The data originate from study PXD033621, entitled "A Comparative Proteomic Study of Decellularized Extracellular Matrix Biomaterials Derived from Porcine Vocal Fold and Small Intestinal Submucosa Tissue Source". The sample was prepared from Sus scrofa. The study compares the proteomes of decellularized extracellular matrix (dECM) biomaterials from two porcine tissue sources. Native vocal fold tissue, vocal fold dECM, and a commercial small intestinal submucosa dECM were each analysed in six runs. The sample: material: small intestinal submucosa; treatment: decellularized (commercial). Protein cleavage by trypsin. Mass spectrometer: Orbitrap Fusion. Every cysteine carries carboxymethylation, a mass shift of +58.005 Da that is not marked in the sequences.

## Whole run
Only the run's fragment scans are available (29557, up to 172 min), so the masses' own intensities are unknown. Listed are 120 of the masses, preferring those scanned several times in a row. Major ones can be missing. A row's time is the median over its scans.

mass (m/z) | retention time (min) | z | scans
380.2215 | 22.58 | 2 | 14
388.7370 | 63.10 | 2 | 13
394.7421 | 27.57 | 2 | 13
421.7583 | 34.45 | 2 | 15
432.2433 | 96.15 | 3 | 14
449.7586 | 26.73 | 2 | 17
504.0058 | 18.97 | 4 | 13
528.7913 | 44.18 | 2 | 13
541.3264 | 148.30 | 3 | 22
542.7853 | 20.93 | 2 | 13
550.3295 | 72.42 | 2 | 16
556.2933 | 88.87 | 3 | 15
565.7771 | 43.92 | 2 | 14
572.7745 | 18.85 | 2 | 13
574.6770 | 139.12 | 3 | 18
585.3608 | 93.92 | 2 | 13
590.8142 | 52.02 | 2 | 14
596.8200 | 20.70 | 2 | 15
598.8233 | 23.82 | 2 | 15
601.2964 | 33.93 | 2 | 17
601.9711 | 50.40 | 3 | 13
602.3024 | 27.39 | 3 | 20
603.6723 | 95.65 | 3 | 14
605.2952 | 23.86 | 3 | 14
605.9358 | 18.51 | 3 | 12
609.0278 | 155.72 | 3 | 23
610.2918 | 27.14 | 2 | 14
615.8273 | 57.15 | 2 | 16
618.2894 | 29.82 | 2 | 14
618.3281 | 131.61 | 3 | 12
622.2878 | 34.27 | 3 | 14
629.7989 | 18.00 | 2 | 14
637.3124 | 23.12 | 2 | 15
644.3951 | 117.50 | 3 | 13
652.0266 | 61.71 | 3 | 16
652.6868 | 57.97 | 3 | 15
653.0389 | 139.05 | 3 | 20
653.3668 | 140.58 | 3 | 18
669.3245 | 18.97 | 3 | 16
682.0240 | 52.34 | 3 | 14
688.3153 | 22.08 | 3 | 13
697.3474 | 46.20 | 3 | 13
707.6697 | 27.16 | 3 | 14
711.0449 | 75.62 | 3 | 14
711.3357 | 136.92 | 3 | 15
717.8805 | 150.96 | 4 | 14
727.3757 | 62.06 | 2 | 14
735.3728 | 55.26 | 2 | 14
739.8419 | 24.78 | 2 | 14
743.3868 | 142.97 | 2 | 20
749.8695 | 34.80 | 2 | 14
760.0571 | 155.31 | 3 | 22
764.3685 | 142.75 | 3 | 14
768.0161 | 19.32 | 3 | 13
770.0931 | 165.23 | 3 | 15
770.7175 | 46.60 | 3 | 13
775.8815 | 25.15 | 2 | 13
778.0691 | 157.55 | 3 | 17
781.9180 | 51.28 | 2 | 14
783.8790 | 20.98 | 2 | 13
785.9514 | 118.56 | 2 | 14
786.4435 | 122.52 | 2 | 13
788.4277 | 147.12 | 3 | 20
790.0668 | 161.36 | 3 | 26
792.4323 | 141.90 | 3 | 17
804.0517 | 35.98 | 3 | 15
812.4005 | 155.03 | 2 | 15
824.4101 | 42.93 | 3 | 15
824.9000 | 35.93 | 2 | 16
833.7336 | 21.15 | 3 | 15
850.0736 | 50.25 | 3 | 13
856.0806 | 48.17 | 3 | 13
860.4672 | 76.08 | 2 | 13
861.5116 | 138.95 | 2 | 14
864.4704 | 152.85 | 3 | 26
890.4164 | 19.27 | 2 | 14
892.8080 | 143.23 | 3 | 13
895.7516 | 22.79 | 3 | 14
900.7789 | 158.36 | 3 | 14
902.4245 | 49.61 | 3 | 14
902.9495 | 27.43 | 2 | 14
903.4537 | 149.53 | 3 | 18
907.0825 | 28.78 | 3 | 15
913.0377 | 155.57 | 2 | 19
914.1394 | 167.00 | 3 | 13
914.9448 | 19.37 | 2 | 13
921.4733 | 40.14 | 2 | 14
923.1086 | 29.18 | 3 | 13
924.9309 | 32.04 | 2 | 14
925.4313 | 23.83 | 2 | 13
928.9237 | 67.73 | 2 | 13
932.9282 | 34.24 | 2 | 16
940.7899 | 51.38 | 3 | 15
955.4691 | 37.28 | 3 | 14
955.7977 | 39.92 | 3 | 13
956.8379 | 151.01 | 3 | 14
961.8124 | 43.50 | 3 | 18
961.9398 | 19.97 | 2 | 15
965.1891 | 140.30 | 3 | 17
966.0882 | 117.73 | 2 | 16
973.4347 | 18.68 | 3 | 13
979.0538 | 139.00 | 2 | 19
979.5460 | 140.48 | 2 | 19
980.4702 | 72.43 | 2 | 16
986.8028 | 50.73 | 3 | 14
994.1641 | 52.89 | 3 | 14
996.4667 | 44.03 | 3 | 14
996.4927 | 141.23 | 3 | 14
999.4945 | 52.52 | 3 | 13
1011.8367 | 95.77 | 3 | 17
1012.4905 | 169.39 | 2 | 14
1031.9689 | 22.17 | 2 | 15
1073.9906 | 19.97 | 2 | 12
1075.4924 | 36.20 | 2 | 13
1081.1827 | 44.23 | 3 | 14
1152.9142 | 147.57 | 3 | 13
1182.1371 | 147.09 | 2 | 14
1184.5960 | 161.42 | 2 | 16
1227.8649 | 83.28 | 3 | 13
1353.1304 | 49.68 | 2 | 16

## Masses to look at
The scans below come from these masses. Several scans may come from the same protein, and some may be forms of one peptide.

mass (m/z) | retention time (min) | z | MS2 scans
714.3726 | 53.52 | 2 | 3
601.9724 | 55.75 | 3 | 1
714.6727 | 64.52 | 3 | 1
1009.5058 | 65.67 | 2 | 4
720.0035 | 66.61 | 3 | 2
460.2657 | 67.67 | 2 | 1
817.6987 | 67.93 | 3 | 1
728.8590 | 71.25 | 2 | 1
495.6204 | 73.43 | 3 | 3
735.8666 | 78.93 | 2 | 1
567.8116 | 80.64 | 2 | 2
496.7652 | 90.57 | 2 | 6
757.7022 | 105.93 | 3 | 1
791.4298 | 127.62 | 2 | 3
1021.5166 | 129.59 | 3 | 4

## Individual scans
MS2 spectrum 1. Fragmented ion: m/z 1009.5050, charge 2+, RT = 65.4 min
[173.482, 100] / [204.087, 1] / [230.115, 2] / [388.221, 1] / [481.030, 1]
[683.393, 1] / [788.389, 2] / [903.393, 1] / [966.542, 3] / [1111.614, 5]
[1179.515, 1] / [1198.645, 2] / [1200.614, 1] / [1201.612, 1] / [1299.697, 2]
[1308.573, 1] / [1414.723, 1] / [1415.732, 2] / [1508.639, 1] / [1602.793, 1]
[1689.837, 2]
Call: TGAVSSTDTSPLLNEVSSPR
Confidence: 0.90
From: Sorbin and SH3 domain-containing protein 1 isoform X1 (A0A481AWR3)
Matched peaks: 1111.614 y10; 230.115 b3; 1198.645 y11; 1689.837 y16; 1299.697 y12; 788.389 y7; 1415.732 y13 13C; 1414.723 y13; 1602.793 y15

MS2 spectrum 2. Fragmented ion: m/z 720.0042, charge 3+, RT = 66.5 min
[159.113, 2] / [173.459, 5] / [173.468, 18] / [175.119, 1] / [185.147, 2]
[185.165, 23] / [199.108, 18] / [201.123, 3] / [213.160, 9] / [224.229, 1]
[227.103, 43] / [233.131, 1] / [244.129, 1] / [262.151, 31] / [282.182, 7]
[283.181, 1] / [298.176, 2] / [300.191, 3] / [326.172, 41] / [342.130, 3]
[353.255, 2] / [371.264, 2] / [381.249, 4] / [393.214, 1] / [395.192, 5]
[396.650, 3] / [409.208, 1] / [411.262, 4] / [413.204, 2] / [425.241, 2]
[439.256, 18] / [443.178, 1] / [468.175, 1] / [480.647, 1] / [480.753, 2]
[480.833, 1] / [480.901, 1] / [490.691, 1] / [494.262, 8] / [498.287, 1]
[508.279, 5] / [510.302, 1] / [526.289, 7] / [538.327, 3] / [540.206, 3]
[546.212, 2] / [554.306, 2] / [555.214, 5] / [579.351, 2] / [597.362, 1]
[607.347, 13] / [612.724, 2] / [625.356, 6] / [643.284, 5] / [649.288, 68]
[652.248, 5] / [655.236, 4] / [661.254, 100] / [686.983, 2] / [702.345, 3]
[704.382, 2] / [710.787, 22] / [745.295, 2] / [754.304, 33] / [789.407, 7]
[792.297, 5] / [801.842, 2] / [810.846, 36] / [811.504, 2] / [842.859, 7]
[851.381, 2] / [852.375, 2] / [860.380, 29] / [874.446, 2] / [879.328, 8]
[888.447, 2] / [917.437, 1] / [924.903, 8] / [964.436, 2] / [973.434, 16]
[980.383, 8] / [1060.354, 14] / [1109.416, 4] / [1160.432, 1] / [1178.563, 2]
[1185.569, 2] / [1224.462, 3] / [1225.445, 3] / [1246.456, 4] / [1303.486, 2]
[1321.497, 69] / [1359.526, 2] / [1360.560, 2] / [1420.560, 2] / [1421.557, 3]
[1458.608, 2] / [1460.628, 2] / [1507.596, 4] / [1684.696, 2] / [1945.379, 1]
Call: VLPEVLSVPDETSHDM[Dioxidation]DSR
Confidence: 0.90
From: Inter-alpha-trypsin inhibitor heavy chain H4 (ITIH4, P79263)
Matched peaks: 661.254 y11++; 1321.497 y11; 649.288 y17+++; 227.103 int(PE); 326.172 int(PEV); 810.846 y14++; 754.304 y13++; 262.151 y2; 860.380 y15++; 185.165 a2; 710.787 y12++; 199.108 int(PE-CO); 439.256 b4; 973.434 y17++; 213.160 b2; 924.903 y16++; 879.328 y7; 980.383 y8; 526.289 int(PEVLS); 282.182 int(VLS-H2O); 625.356 int(PEVLSV); 792.297 y6; 555.214 y9++; 652.248 y11-H2O++; 1507.596 y13; 411.262 a4; 655.236 y5; 1109.416 y9; 538.327 b5; 396.650 y6++; 300.191 int(VLS); 540.206 y4; 1421.557 y12 13C; 201.123 int(LS); 342.130 int(PDE); 1224.462 y10; 1420.560 y12; 686.983 y18+++; 964.436 y17-H2O++; 1303.486 y11-H2O; 801.842 y14-H2O++; 745.295 y13-H2O++; 546.212 y9-H2O++; 612.724 y10++; 851.381 y15-H2O++; 443.178 int(PDET); 490.691 y8++; 175.119 y1

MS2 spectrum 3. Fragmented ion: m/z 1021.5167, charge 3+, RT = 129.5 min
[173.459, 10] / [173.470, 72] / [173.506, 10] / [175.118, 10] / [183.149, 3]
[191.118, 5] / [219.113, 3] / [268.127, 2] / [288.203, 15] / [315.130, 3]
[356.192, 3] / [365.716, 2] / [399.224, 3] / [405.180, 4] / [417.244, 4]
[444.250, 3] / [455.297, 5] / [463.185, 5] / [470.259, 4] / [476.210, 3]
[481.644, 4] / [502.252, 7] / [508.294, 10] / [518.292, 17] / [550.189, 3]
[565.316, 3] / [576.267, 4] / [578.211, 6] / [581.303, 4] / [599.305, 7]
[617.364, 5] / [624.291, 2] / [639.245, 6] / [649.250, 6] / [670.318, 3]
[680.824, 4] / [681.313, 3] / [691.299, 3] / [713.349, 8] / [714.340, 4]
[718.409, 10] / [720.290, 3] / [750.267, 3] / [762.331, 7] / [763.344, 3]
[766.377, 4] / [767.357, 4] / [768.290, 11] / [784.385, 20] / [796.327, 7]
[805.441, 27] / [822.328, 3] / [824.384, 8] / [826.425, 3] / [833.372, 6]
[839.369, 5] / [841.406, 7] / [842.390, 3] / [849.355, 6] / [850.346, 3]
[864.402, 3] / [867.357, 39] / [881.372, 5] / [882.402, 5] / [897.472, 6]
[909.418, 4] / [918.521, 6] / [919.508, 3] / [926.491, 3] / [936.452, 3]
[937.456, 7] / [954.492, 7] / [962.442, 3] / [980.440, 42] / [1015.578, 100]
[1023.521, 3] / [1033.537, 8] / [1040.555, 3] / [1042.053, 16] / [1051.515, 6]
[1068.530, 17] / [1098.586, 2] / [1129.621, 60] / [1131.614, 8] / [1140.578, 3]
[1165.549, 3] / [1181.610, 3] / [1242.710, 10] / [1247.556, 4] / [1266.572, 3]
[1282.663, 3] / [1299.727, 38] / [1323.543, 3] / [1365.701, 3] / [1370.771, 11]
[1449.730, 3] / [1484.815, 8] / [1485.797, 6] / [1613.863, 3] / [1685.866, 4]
Call: AFADAM[Dioxidation]EVIPSTLAENAGLNPISTVTELR
Confidence: 0.90
From: T-complex protein 1 subunit delta (CCT4, A0A8D0WWU0)
Matched peaks: 1015.578 y9; 1129.621 y10; 980.440 b9; 867.357 b8; 1299.727 y12; 805.441 y7; 518.292 y4; 1042.053 y20++; 288.203 y2; 768.290 b7; 1370.771 y13; 508.294 y9++; 175.118 y1; 1242.710 y11; 718.409 y6; 1484.815 y14; 1033.537 y20-NH3++; 599.305 int(PSTLAE); 918.521 y8; 639.245 b6; 849.355 b8-H2O; 463.185 int(AM[Dioxidation]EV); 617.364 y5; 191.118 a2; 1247.556 b12-H2O; 470.259 int(PSTLA); 417.244 y3; 405.180 b4; 962.442 b9-H2O; 565.316 y10++; 1613.863 y15; 399.224 int(IPST); 219.113 b2; 315.130 int(AEN); 476.210 b5; 356.192 int(NAGL); 750.267 b7-H2O; 1098.586 y21++

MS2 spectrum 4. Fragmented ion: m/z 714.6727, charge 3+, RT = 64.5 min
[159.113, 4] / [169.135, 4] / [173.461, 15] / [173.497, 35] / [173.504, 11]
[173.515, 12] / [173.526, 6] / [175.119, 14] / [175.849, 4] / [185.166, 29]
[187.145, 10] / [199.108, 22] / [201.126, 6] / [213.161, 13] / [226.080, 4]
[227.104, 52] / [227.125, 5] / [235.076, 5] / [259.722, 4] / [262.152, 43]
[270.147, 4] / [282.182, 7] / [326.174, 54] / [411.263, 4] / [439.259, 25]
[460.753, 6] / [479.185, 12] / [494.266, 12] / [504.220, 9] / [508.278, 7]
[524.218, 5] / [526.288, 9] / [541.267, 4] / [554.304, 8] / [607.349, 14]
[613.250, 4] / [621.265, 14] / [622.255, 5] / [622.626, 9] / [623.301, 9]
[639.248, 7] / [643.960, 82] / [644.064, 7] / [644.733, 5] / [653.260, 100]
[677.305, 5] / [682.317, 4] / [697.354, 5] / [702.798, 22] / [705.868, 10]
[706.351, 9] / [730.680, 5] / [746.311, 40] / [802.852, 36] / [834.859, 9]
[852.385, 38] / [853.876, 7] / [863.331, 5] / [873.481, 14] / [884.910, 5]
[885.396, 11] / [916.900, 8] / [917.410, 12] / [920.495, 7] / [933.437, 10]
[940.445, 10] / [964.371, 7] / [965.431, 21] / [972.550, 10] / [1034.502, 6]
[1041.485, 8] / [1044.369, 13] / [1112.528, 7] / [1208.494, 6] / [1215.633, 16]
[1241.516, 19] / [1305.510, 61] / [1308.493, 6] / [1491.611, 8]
Against scan 2, this peptide measures about 15.99 Da lighter. Shared peaks include that scan's b2, b4, y1 and y2. Shifted by that mass: scan 2's y4 to 524.218, y5 to 639.248, y7 to 863.331, y8 to 964.371, y11 to 1305.510.
Call: VLPEVLSVPDETSHDM[Oxidation]DSR
Confidence: 0.99
From: Inter-alpha-trypsin inhibitor heavy chain H4 (ITIH4, P79263)
Matched peaks: 653.260 y11++; 643.960 y17+++; 1305.510 y11; 326.174 int(PEV); 227.104 int(PE); 262.152 y2; 746.311 y13++; 852.385 y15++; 802.852 y14++; 185.166 a2; 439.259 b4; 702.798 y12++; 199.108 int(PE-CO); 965.431 y17++; 1241.516 y11-CH4SO; 175.119 y1; 213.161 b2; 933.437 y17-CH4SO++; 526.288 int(PEVLS); 916.900 y16++; 1491.611 y13; 964.371 y8; 639.248 y5; 201.126 int(LS); 884.910 y16-CH4SO++; 863.331 y7; 524.218 y4; 411.263 a4

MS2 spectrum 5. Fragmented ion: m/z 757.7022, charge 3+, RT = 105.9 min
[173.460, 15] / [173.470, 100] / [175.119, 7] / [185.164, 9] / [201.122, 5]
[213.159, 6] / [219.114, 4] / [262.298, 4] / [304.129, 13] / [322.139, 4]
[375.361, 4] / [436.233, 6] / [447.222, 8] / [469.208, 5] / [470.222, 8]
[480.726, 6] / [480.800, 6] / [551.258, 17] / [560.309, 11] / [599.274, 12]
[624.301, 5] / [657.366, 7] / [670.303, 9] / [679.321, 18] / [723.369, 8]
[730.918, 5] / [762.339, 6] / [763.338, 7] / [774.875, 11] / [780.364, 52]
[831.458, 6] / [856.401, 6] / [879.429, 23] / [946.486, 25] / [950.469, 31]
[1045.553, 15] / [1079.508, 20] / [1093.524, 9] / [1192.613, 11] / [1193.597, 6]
Call: LVAFEYPSN[Deamidated]AVEAVTQDNFR
Confidence: 0.95
From: a variant or close relative of Inter-alpha-trypsin inhibitor heavy chain H4 (ITIH4, P79263)
Matched peaks: 780.364 y6; 950.469 y8; 879.429 y7; 1079.508 y9; 679.321 y5; 551.258 y4; 560.309 b5; 774.875 y14++; 1093.524 b10; 185.164 a2; 447.222 int(VAFE); 470.222 int(PSN[Deamidated]AV); 723.369 b6; 175.119 y1; 763.338 y6-NH3; 436.233 y3; 762.339 y6-H2O; 213.159 b2; 856.401 y15++; 201.122 int(VT); 219.114 int(AF)

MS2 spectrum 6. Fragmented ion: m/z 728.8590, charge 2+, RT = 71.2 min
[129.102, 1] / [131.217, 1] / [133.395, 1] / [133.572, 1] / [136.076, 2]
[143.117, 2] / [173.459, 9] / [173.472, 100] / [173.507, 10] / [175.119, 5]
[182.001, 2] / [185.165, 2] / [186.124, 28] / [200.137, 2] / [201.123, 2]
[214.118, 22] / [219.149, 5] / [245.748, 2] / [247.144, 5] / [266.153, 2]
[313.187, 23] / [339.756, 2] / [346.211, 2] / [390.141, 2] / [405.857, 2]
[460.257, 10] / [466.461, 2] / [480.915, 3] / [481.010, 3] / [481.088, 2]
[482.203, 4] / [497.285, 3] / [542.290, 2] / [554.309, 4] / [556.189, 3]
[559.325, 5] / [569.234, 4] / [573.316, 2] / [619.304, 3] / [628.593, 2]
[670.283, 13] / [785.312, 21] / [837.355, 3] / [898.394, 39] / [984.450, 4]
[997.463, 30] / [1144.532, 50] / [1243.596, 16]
Call: NVVFVIDTSGSM[Dioxidation]R
Confidence: 0.85
Runners-up: anything else - 0.15
From: a variant or close relative of Inter-alpha-trypsin inhibitor heavy chain H4 (ITIH4, P79263)
Matched peaks: 1144.532 y10; 898.394 y8; 997.463 y9; 186.124 a2; 313.187 b3; 214.118 b2; 785.312 y7; 1243.596 y11; 670.283 y6; 460.257 b4; 219.149 int(VF-CO); 175.119 y1; 247.144 int(VF); 559.325 b5; 482.203 y4; 569.234 y5; 346.211 int(VVF)

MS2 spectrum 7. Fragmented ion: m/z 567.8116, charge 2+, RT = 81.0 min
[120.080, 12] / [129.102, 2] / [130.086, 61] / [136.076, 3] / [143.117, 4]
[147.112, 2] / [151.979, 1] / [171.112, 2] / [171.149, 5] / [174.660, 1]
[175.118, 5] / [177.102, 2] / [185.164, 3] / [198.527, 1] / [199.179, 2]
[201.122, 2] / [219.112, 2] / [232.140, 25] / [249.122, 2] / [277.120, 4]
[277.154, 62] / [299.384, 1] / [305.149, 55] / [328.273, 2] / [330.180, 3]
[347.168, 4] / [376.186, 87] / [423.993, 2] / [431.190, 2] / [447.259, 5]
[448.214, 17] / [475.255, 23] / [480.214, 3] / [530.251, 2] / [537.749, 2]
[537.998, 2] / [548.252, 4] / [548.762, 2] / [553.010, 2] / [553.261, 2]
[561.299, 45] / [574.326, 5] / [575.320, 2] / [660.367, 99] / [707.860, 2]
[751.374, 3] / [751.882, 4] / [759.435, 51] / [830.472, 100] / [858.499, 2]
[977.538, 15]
Call: IM[Dioxidation]VVKDIER
Confidence: 0.70
Runners-up: anything else - 0.30
From: T-complex protein 1 subunit delta (CCT4, A0A8D0WWU0), if the peptide is right
Matched peaks: 660.367 y5; 376.186 b3; 759.435 y6; 475.255 b4; 447.259 a4; 175.118 y1; 277.120 b2; 858.499 y7; 249.122 a2

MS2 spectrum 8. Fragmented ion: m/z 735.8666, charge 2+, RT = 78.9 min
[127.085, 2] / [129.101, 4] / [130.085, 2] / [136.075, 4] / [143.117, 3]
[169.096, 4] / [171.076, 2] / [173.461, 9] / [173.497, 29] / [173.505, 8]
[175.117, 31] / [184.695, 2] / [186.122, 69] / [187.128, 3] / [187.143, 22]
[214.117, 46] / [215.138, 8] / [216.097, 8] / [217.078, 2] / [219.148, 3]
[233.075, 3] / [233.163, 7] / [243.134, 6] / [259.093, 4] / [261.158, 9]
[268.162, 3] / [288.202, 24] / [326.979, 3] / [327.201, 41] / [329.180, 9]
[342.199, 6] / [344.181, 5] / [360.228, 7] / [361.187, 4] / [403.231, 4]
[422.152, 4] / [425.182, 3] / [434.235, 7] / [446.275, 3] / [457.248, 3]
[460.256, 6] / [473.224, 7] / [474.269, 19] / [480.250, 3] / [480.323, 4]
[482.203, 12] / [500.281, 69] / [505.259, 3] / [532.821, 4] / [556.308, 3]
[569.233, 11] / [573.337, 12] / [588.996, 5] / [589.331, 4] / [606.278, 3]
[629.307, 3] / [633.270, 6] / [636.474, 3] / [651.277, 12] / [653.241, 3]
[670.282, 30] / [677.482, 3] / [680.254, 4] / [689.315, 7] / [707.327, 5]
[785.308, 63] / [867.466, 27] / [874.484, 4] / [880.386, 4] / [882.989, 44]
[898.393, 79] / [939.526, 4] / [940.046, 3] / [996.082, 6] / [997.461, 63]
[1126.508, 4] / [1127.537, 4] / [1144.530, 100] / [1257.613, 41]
Call: NVIFVIDTSGSM[Dioxidation]R
Confidence: 0.90
From: Inter-alpha-trypsin inhibitor heavy chain H4 (ITIH4, P79263)
Matched peaks: 1144.530 y10; 898.393 y8; 186.122 a2; 997.461 y9; 785.308 y7; 214.117 b2; 327.201 b3; 1257.613 y11; 175.117 y1; 670.282 y6; 474.269 b4; 573.337 b5; 482.203 y4; 569.233 y5; 261.158 int(IF); 233.163 int(IF-CO); 360.228 int(VIF); 880.386 y8-H2O; 1126.508 y10-H2O; 446.275 a4; 457.248 b4-NH3; 425.182 y3; 556.308 b5-NH3; 629.307 y11++

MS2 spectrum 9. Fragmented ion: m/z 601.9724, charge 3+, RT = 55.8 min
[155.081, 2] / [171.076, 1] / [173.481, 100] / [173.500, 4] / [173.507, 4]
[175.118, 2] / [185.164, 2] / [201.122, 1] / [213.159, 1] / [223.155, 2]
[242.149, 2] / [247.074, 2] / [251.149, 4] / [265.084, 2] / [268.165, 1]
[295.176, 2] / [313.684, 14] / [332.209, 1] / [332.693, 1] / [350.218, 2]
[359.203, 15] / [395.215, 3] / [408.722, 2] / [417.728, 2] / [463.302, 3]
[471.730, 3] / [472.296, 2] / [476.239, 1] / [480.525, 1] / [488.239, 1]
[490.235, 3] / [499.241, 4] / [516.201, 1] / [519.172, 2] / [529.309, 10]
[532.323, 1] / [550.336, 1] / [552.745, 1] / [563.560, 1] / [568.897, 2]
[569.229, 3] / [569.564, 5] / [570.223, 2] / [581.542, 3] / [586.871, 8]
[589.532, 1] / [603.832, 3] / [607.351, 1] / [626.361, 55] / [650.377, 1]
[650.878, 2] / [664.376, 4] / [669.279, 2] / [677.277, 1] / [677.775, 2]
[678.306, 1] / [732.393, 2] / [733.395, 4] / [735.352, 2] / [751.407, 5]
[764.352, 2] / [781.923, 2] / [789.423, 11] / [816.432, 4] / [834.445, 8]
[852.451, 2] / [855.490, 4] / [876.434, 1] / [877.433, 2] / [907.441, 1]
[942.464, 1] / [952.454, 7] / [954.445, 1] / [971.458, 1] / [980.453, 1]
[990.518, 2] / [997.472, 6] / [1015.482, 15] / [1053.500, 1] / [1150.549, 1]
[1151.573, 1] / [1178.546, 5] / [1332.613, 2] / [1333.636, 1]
Call: HIVLSGGSTM[Dioxidation]YPGLPSR
Confidence: 0.90
From: Actin-related protein 2 (ACTR2, A0A8D1SF70)
Matched peaks: 626.361 y6; 1015.482 b10; 359.203 y3; 313.684 y6++; 789.423 y7; 529.309 y5; 834.445 b9-H2O; 952.454 y8; 997.472 b10-H2O; 1178.546 b11; 751.407 b8; 499.241 b10-H2O++; 664.376 b7; 733.395 b8-H2O; 251.149 b2; 463.302 b4; 395.215 y7++; 175.118 y1; 265.084 int(TM[Dioxidation]); 350.218 b3; 852.451 b9; 295.176 b6-H2O++; 1332.613 b13; 185.164 int(IV-CO); 223.155 a2; 247.074 int(TM[Dioxidation]-H2O); 155.081 int(PG); 417.728 b9-H2O++; 1150.549 a11; 268.165 int(PGL); 607.351 b6; 532.323 b5-H2O; 550.336 b5; 332.693 b7++; 213.159 int(IV); 201.122 int(LS); 1053.500 y9; 332.209 b3-H2O

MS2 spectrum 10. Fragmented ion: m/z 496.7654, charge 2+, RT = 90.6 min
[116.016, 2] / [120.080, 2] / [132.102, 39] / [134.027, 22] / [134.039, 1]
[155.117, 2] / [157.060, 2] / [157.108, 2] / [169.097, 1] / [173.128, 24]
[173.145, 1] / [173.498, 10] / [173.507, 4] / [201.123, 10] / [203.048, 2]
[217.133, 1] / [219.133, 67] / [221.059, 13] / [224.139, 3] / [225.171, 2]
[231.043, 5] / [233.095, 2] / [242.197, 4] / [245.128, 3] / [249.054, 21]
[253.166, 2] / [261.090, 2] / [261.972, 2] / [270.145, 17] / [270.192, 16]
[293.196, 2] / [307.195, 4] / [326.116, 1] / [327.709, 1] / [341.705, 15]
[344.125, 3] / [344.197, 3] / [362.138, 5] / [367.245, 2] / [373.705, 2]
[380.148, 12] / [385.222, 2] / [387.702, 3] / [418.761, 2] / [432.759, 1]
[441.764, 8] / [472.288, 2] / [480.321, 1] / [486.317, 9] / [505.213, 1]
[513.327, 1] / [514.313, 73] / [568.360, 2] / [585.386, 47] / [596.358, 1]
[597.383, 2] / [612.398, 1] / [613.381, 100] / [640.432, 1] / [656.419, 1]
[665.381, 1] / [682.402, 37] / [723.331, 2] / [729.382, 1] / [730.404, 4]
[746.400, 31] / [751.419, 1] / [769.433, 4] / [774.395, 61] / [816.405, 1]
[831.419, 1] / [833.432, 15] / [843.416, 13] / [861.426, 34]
Call: RLPFVCSI
Confidence: 0.99
From: C-type lectin domain-containing protein (A0A4X1VK41)
Matched peaks: 613.381 b5; 514.313 b4; 219.133 y2; 774.395 b6; 585.386 a5; 132.102 y1; 861.426 b7; 746.400 a6; 249.054 int(CS); 270.192 b2; 833.432 a7; 221.059 int(CS-CO); 843.416 b7-H2O; 380.148 y3; 201.123 y2-H2O; 486.317 a4; 362.138 y3-H2O; 231.043 int(CS-H2O); 242.197 a2; 307.195 b5++; 387.702 b6++; 344.197 int(PFV); 245.128 int(PF); 120.080 F immonium; 233.095 int(VC-CO); 367.245 b3; 261.090 int(VC); 253.166 b2-NH3; 723.331 y6; 217.133 int(PF-CO); 505.213 int(PFVC); 596.358 b5-NH3

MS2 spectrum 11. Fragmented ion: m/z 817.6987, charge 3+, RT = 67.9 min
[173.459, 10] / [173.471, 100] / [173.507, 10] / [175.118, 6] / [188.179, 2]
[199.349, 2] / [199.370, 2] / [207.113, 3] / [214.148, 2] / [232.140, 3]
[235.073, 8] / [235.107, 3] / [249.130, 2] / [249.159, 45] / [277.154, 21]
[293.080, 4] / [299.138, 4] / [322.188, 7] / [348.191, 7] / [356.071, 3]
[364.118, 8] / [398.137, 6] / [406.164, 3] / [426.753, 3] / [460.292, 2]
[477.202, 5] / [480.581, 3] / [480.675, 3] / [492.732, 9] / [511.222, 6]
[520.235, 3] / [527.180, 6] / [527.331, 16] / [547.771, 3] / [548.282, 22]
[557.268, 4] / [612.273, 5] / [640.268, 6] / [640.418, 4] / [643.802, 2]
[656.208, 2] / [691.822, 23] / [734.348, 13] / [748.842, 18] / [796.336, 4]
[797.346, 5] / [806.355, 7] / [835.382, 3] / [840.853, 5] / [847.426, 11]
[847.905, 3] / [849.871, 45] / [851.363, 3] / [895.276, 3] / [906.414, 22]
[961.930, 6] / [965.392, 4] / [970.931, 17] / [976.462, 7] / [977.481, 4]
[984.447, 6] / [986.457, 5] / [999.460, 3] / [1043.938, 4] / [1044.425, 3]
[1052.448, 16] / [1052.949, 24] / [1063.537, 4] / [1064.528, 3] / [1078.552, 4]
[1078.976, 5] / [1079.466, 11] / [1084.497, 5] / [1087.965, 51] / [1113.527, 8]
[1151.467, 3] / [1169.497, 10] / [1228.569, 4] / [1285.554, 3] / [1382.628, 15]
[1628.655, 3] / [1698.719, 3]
Call: IYAM[Dioxidation]EISDNPGDHELGEPEFR
Confidence: 0.90
From: Adipocyte enhancer-binding protein 1 (AEBP1, A0A8D1M1E4)
Matched peaks: 1087.965 y19++; 249.159 a2; 849.871 y15++; 1052.949 y18++ 13C; 691.822 y12++; 548.282 y4; 906.414 y16++; 277.154 b2; 748.842 y13++; 970.931 y17++; 1052.448 y18++; 1382.628 y12; 734.348 y6; 847.426 y7; 1079.466 y19-NH3++; 1169.497 y20++; 1113.527 y9; 235.073 int(AM[Dioxidation]); 364.118 int(AM[Dioxidation]E); 322.188 y2; 976.462 y8; 806.355 y14++; 348.191 b3; 527.180 int(YAM[Dioxidation]E); 511.222 b4; 398.137 int(YAM[Dioxidation]); 640.268 b5; 961.930 y17-H2O++; 175.118 y1; 797.346 y14-H2O++; 612.273 a5; 1078.976 y19-H2O++; 477.202 int(AM[Dioxidation]EI); 840.853 y15-H2O++; 293.080 int(M[Dioxidation]E); 1228.569 y10; 1043.938 y18-NH3++; 557.268 y9++; 1698.719 y15; 406.164 int(M[Dioxidation]EI); 207.113 int(YA-CO); 235.107 int(YA)

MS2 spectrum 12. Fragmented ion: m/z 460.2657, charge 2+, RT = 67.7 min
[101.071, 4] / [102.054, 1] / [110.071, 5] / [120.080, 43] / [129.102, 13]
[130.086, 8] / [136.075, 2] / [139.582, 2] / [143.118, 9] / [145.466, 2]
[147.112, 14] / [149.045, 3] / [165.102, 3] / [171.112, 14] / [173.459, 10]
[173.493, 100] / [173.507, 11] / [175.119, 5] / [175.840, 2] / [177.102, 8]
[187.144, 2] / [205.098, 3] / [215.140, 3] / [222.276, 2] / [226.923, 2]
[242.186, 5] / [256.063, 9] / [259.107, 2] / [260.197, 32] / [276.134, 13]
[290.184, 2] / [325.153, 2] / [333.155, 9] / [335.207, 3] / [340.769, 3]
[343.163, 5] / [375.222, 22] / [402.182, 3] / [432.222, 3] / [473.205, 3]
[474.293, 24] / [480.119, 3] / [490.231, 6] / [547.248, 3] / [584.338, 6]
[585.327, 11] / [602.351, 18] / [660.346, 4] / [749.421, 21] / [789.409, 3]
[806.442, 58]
Call: not identified

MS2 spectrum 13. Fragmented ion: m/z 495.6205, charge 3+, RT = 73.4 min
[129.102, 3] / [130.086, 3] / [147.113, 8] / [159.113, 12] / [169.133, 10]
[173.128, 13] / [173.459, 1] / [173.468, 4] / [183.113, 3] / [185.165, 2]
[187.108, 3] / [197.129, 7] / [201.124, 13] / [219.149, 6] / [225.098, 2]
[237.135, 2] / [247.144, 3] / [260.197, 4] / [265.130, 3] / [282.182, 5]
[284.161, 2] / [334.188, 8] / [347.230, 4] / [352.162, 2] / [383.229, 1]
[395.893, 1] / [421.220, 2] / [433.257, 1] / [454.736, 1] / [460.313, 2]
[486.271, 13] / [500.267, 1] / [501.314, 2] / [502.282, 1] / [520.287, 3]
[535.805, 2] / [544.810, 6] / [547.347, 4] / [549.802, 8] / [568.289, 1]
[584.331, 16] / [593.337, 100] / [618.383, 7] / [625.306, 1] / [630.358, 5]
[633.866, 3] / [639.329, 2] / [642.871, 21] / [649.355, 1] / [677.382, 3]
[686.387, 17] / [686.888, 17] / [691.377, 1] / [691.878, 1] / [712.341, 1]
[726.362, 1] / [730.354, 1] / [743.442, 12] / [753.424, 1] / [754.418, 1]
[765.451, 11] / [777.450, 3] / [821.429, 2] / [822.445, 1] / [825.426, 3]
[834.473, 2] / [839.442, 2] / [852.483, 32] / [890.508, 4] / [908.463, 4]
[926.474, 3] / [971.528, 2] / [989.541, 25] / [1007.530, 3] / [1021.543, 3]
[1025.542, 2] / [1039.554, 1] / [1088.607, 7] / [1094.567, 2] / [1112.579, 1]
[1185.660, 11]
Call: ISVPVHSFASLSIK
Confidence: 0.99
From: Desmin (A0A480N9U1)
Matched peaks: 593.337 y11++; 852.483 y8; 989.541 y9; 642.871 y12++; 686.888 y13++ 13C; 686.387 y13++; 584.331 y11-H2O++; 486.271 y9-H2O++; 173.128 a2; 201.124 b2; 159.113 int(SV-CO); 765.451 y7; 1185.660 y11; 169.133 int(VP-CO); 334.188 int(PVH); 147.113 y1; 1088.607 y10; 197.129 int(VP); 618.383 y6; 544.810 y10++; 282.182 b3-H2O; 347.230 y3; 260.197 y2; 547.347 y5; 129.102 y1-H2O; 633.866 y12-H2O++; 1007.530 b10-H2O; 183.113 b2-H2O; 677.382 y13-H2O++; 187.108 int(SV); 130.086 y1-NH3; 284.161 int(SVP); 421.220 int(PVHS); 225.098 int(HS); 237.135 int(VH); 535.805 y10-H2O++; 1025.542 b10; 971.528 y9-H2O; 639.329 int(PVHSFA); 460.313 y4; 834.473 y8-H2O; 433.257 int(VPVH); 568.289 int(PVHSF); 395.893 y11+++; 383.229 y7++
Further peaks fit a co-eluting peptide: VFLENVIR (2+), giving 247.144 b2; 501.314 y4; 630.358 y5; 743.442 y6; 890.508 y7

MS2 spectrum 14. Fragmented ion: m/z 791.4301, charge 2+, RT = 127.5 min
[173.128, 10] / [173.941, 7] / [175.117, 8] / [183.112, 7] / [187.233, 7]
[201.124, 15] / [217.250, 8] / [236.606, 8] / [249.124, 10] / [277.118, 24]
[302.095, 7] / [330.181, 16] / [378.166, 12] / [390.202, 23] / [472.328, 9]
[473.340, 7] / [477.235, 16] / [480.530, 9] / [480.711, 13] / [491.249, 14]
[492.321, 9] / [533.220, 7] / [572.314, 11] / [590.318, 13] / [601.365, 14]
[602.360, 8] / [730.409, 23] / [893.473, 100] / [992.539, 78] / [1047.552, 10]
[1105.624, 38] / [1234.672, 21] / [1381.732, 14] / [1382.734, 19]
Call: VTFELVYEELLAR
Confidence: 0.99
From: Inter-alpha-trypsin inhibitor heavy chain H4 (ITIH4, P79263)
Matched peaks: 893.473 y7; 992.539 y8; 1105.624 y9; 277.118 int(FE); 390.202 int(FEL); 730.409 y6; 1234.672 y10; 1382.734 y11 13C; 477.235 b4; 330.181 b3-H2O; 201.124 b2; 491.249 int(TFEL); 1381.732 y11; 601.365 y5; 590.318 b5; 378.166 int(TFE); 572.314 b5-H2O; 173.128 a2; 249.124 int(TF); 472.328 y4; 175.117 y1; 183.112 b2-H2O

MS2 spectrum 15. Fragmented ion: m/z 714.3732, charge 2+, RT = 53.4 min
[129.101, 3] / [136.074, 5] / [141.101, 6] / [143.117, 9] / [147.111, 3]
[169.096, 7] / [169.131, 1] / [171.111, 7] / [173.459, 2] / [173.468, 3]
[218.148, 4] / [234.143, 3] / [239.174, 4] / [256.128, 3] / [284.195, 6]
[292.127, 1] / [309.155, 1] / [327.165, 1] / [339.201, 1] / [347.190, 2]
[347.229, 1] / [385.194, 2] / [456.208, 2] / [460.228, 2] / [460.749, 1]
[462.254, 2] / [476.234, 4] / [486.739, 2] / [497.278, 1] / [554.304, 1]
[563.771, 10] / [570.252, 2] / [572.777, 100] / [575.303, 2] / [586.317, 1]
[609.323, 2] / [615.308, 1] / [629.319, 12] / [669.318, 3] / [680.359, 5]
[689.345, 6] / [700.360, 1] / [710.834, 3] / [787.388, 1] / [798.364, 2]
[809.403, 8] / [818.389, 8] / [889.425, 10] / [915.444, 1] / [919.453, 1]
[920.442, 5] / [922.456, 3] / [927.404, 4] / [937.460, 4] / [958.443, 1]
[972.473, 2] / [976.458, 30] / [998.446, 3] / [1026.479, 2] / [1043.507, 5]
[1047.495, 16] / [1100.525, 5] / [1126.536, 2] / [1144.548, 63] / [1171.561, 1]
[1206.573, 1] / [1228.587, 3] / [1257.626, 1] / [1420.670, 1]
Call: GLLPASAENVEEAK
Confidence: 0.99
From: a variant or close relative of Inter-alpha-trypsin inhibitor heavy chain H4 (ITIH4, P79263)
Matched peaks: 572.777 y11++; 1144.548 y11; 976.458 y9; 1047.495 y10; 629.319 y12++; 889.425 y8; 563.771 y11-H2O++; 143.117 a2; 818.389 y7; 169.096 int(PA); 171.111 b2; 284.195 b3; 689.345 y6; 141.101 int(PA-CO); 218.148 y2; 476.234 y4; 256.128 int(PAS); 129.101 y1-H2O; 147.111 y1; 347.190 y3; 456.208 int(PASAE); 575.303 y5; 1126.536 y11-H2O; 570.252 int(PASAEN); 327.165 int(PASA); 958.443 y9-H2O; 1257.626 y12
Further peaks fit a co-eluting peptide: KQTIDNSQGAYQEAFDISK (3+), giving 234.143 y2; 347.229 y3; 462.254 y4; 586.317 b5; 609.323 y5; 680.359 y6; 700.360 b6; 787.388 b7; 809.403 y7; 937.460 y8; 972.473 b9; 1043.507 b10; 1100.525 y9; 1171.561 y10; 1206.573 b11; 1228.587 y11

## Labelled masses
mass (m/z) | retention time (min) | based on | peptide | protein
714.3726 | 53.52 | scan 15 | GLLPASAENVEEAK | a variant or close relative of ITIH4
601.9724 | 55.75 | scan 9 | HIVLSGGSTM[Dioxidation]YPGLPSR | ACTR2
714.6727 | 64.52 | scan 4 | VLPEVLSVPDETSHDM[Oxidation]DSR | ITIH4
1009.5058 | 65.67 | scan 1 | TGAVSSTDTSPLLNEVSSPR | Sorbin and SH3 domain-containing protein 1 isoform X1 (A0A481AWR3)
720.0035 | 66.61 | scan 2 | VLPEVLSVPDETSHDM[Dioxidation]DSR | ITIH4
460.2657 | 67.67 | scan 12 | unassigned | -
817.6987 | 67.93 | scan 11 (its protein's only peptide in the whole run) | IYAM[Dioxidation]EISDNPGDHELGEPEFR | AEBP1 (rests on one peptide)
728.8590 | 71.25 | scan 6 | NVVFVIDTSGSM[Dioxidation]R | a variant or close relative of ITIH4
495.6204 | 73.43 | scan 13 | ISVPVHSFASLSIK | Desmin (A0A480N9U1)
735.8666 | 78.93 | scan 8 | NVIFVIDTSGSM[Dioxidation]R | ITIH4
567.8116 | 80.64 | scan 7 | IM[Dioxidation]VVKDIER (uncertain) | CCT4, if the peptide is right
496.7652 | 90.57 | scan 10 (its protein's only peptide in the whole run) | RLPFVCSI | C-type lectin domain-containing protein (A0A4X1VK41) (rests on one peptide)
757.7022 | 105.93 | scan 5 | LVAFEYPSN[Deamidated]AVEAVTQDNFR | a variant or close relative of ITIH4
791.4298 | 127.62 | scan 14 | VTFELVYEELLAR | ITIH4
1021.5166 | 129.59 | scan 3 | AFADAM[Dioxidation]EVIPSTLAENAGLNPISTVTELR | CCT4

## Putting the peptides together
- Scans 2, 4, 5, 6, 8, 14 and 15: 6 peptides of Inter-alpha-trypsin inhibitor heavy chain H4 (ITIH4, P79263) or of its close relatives.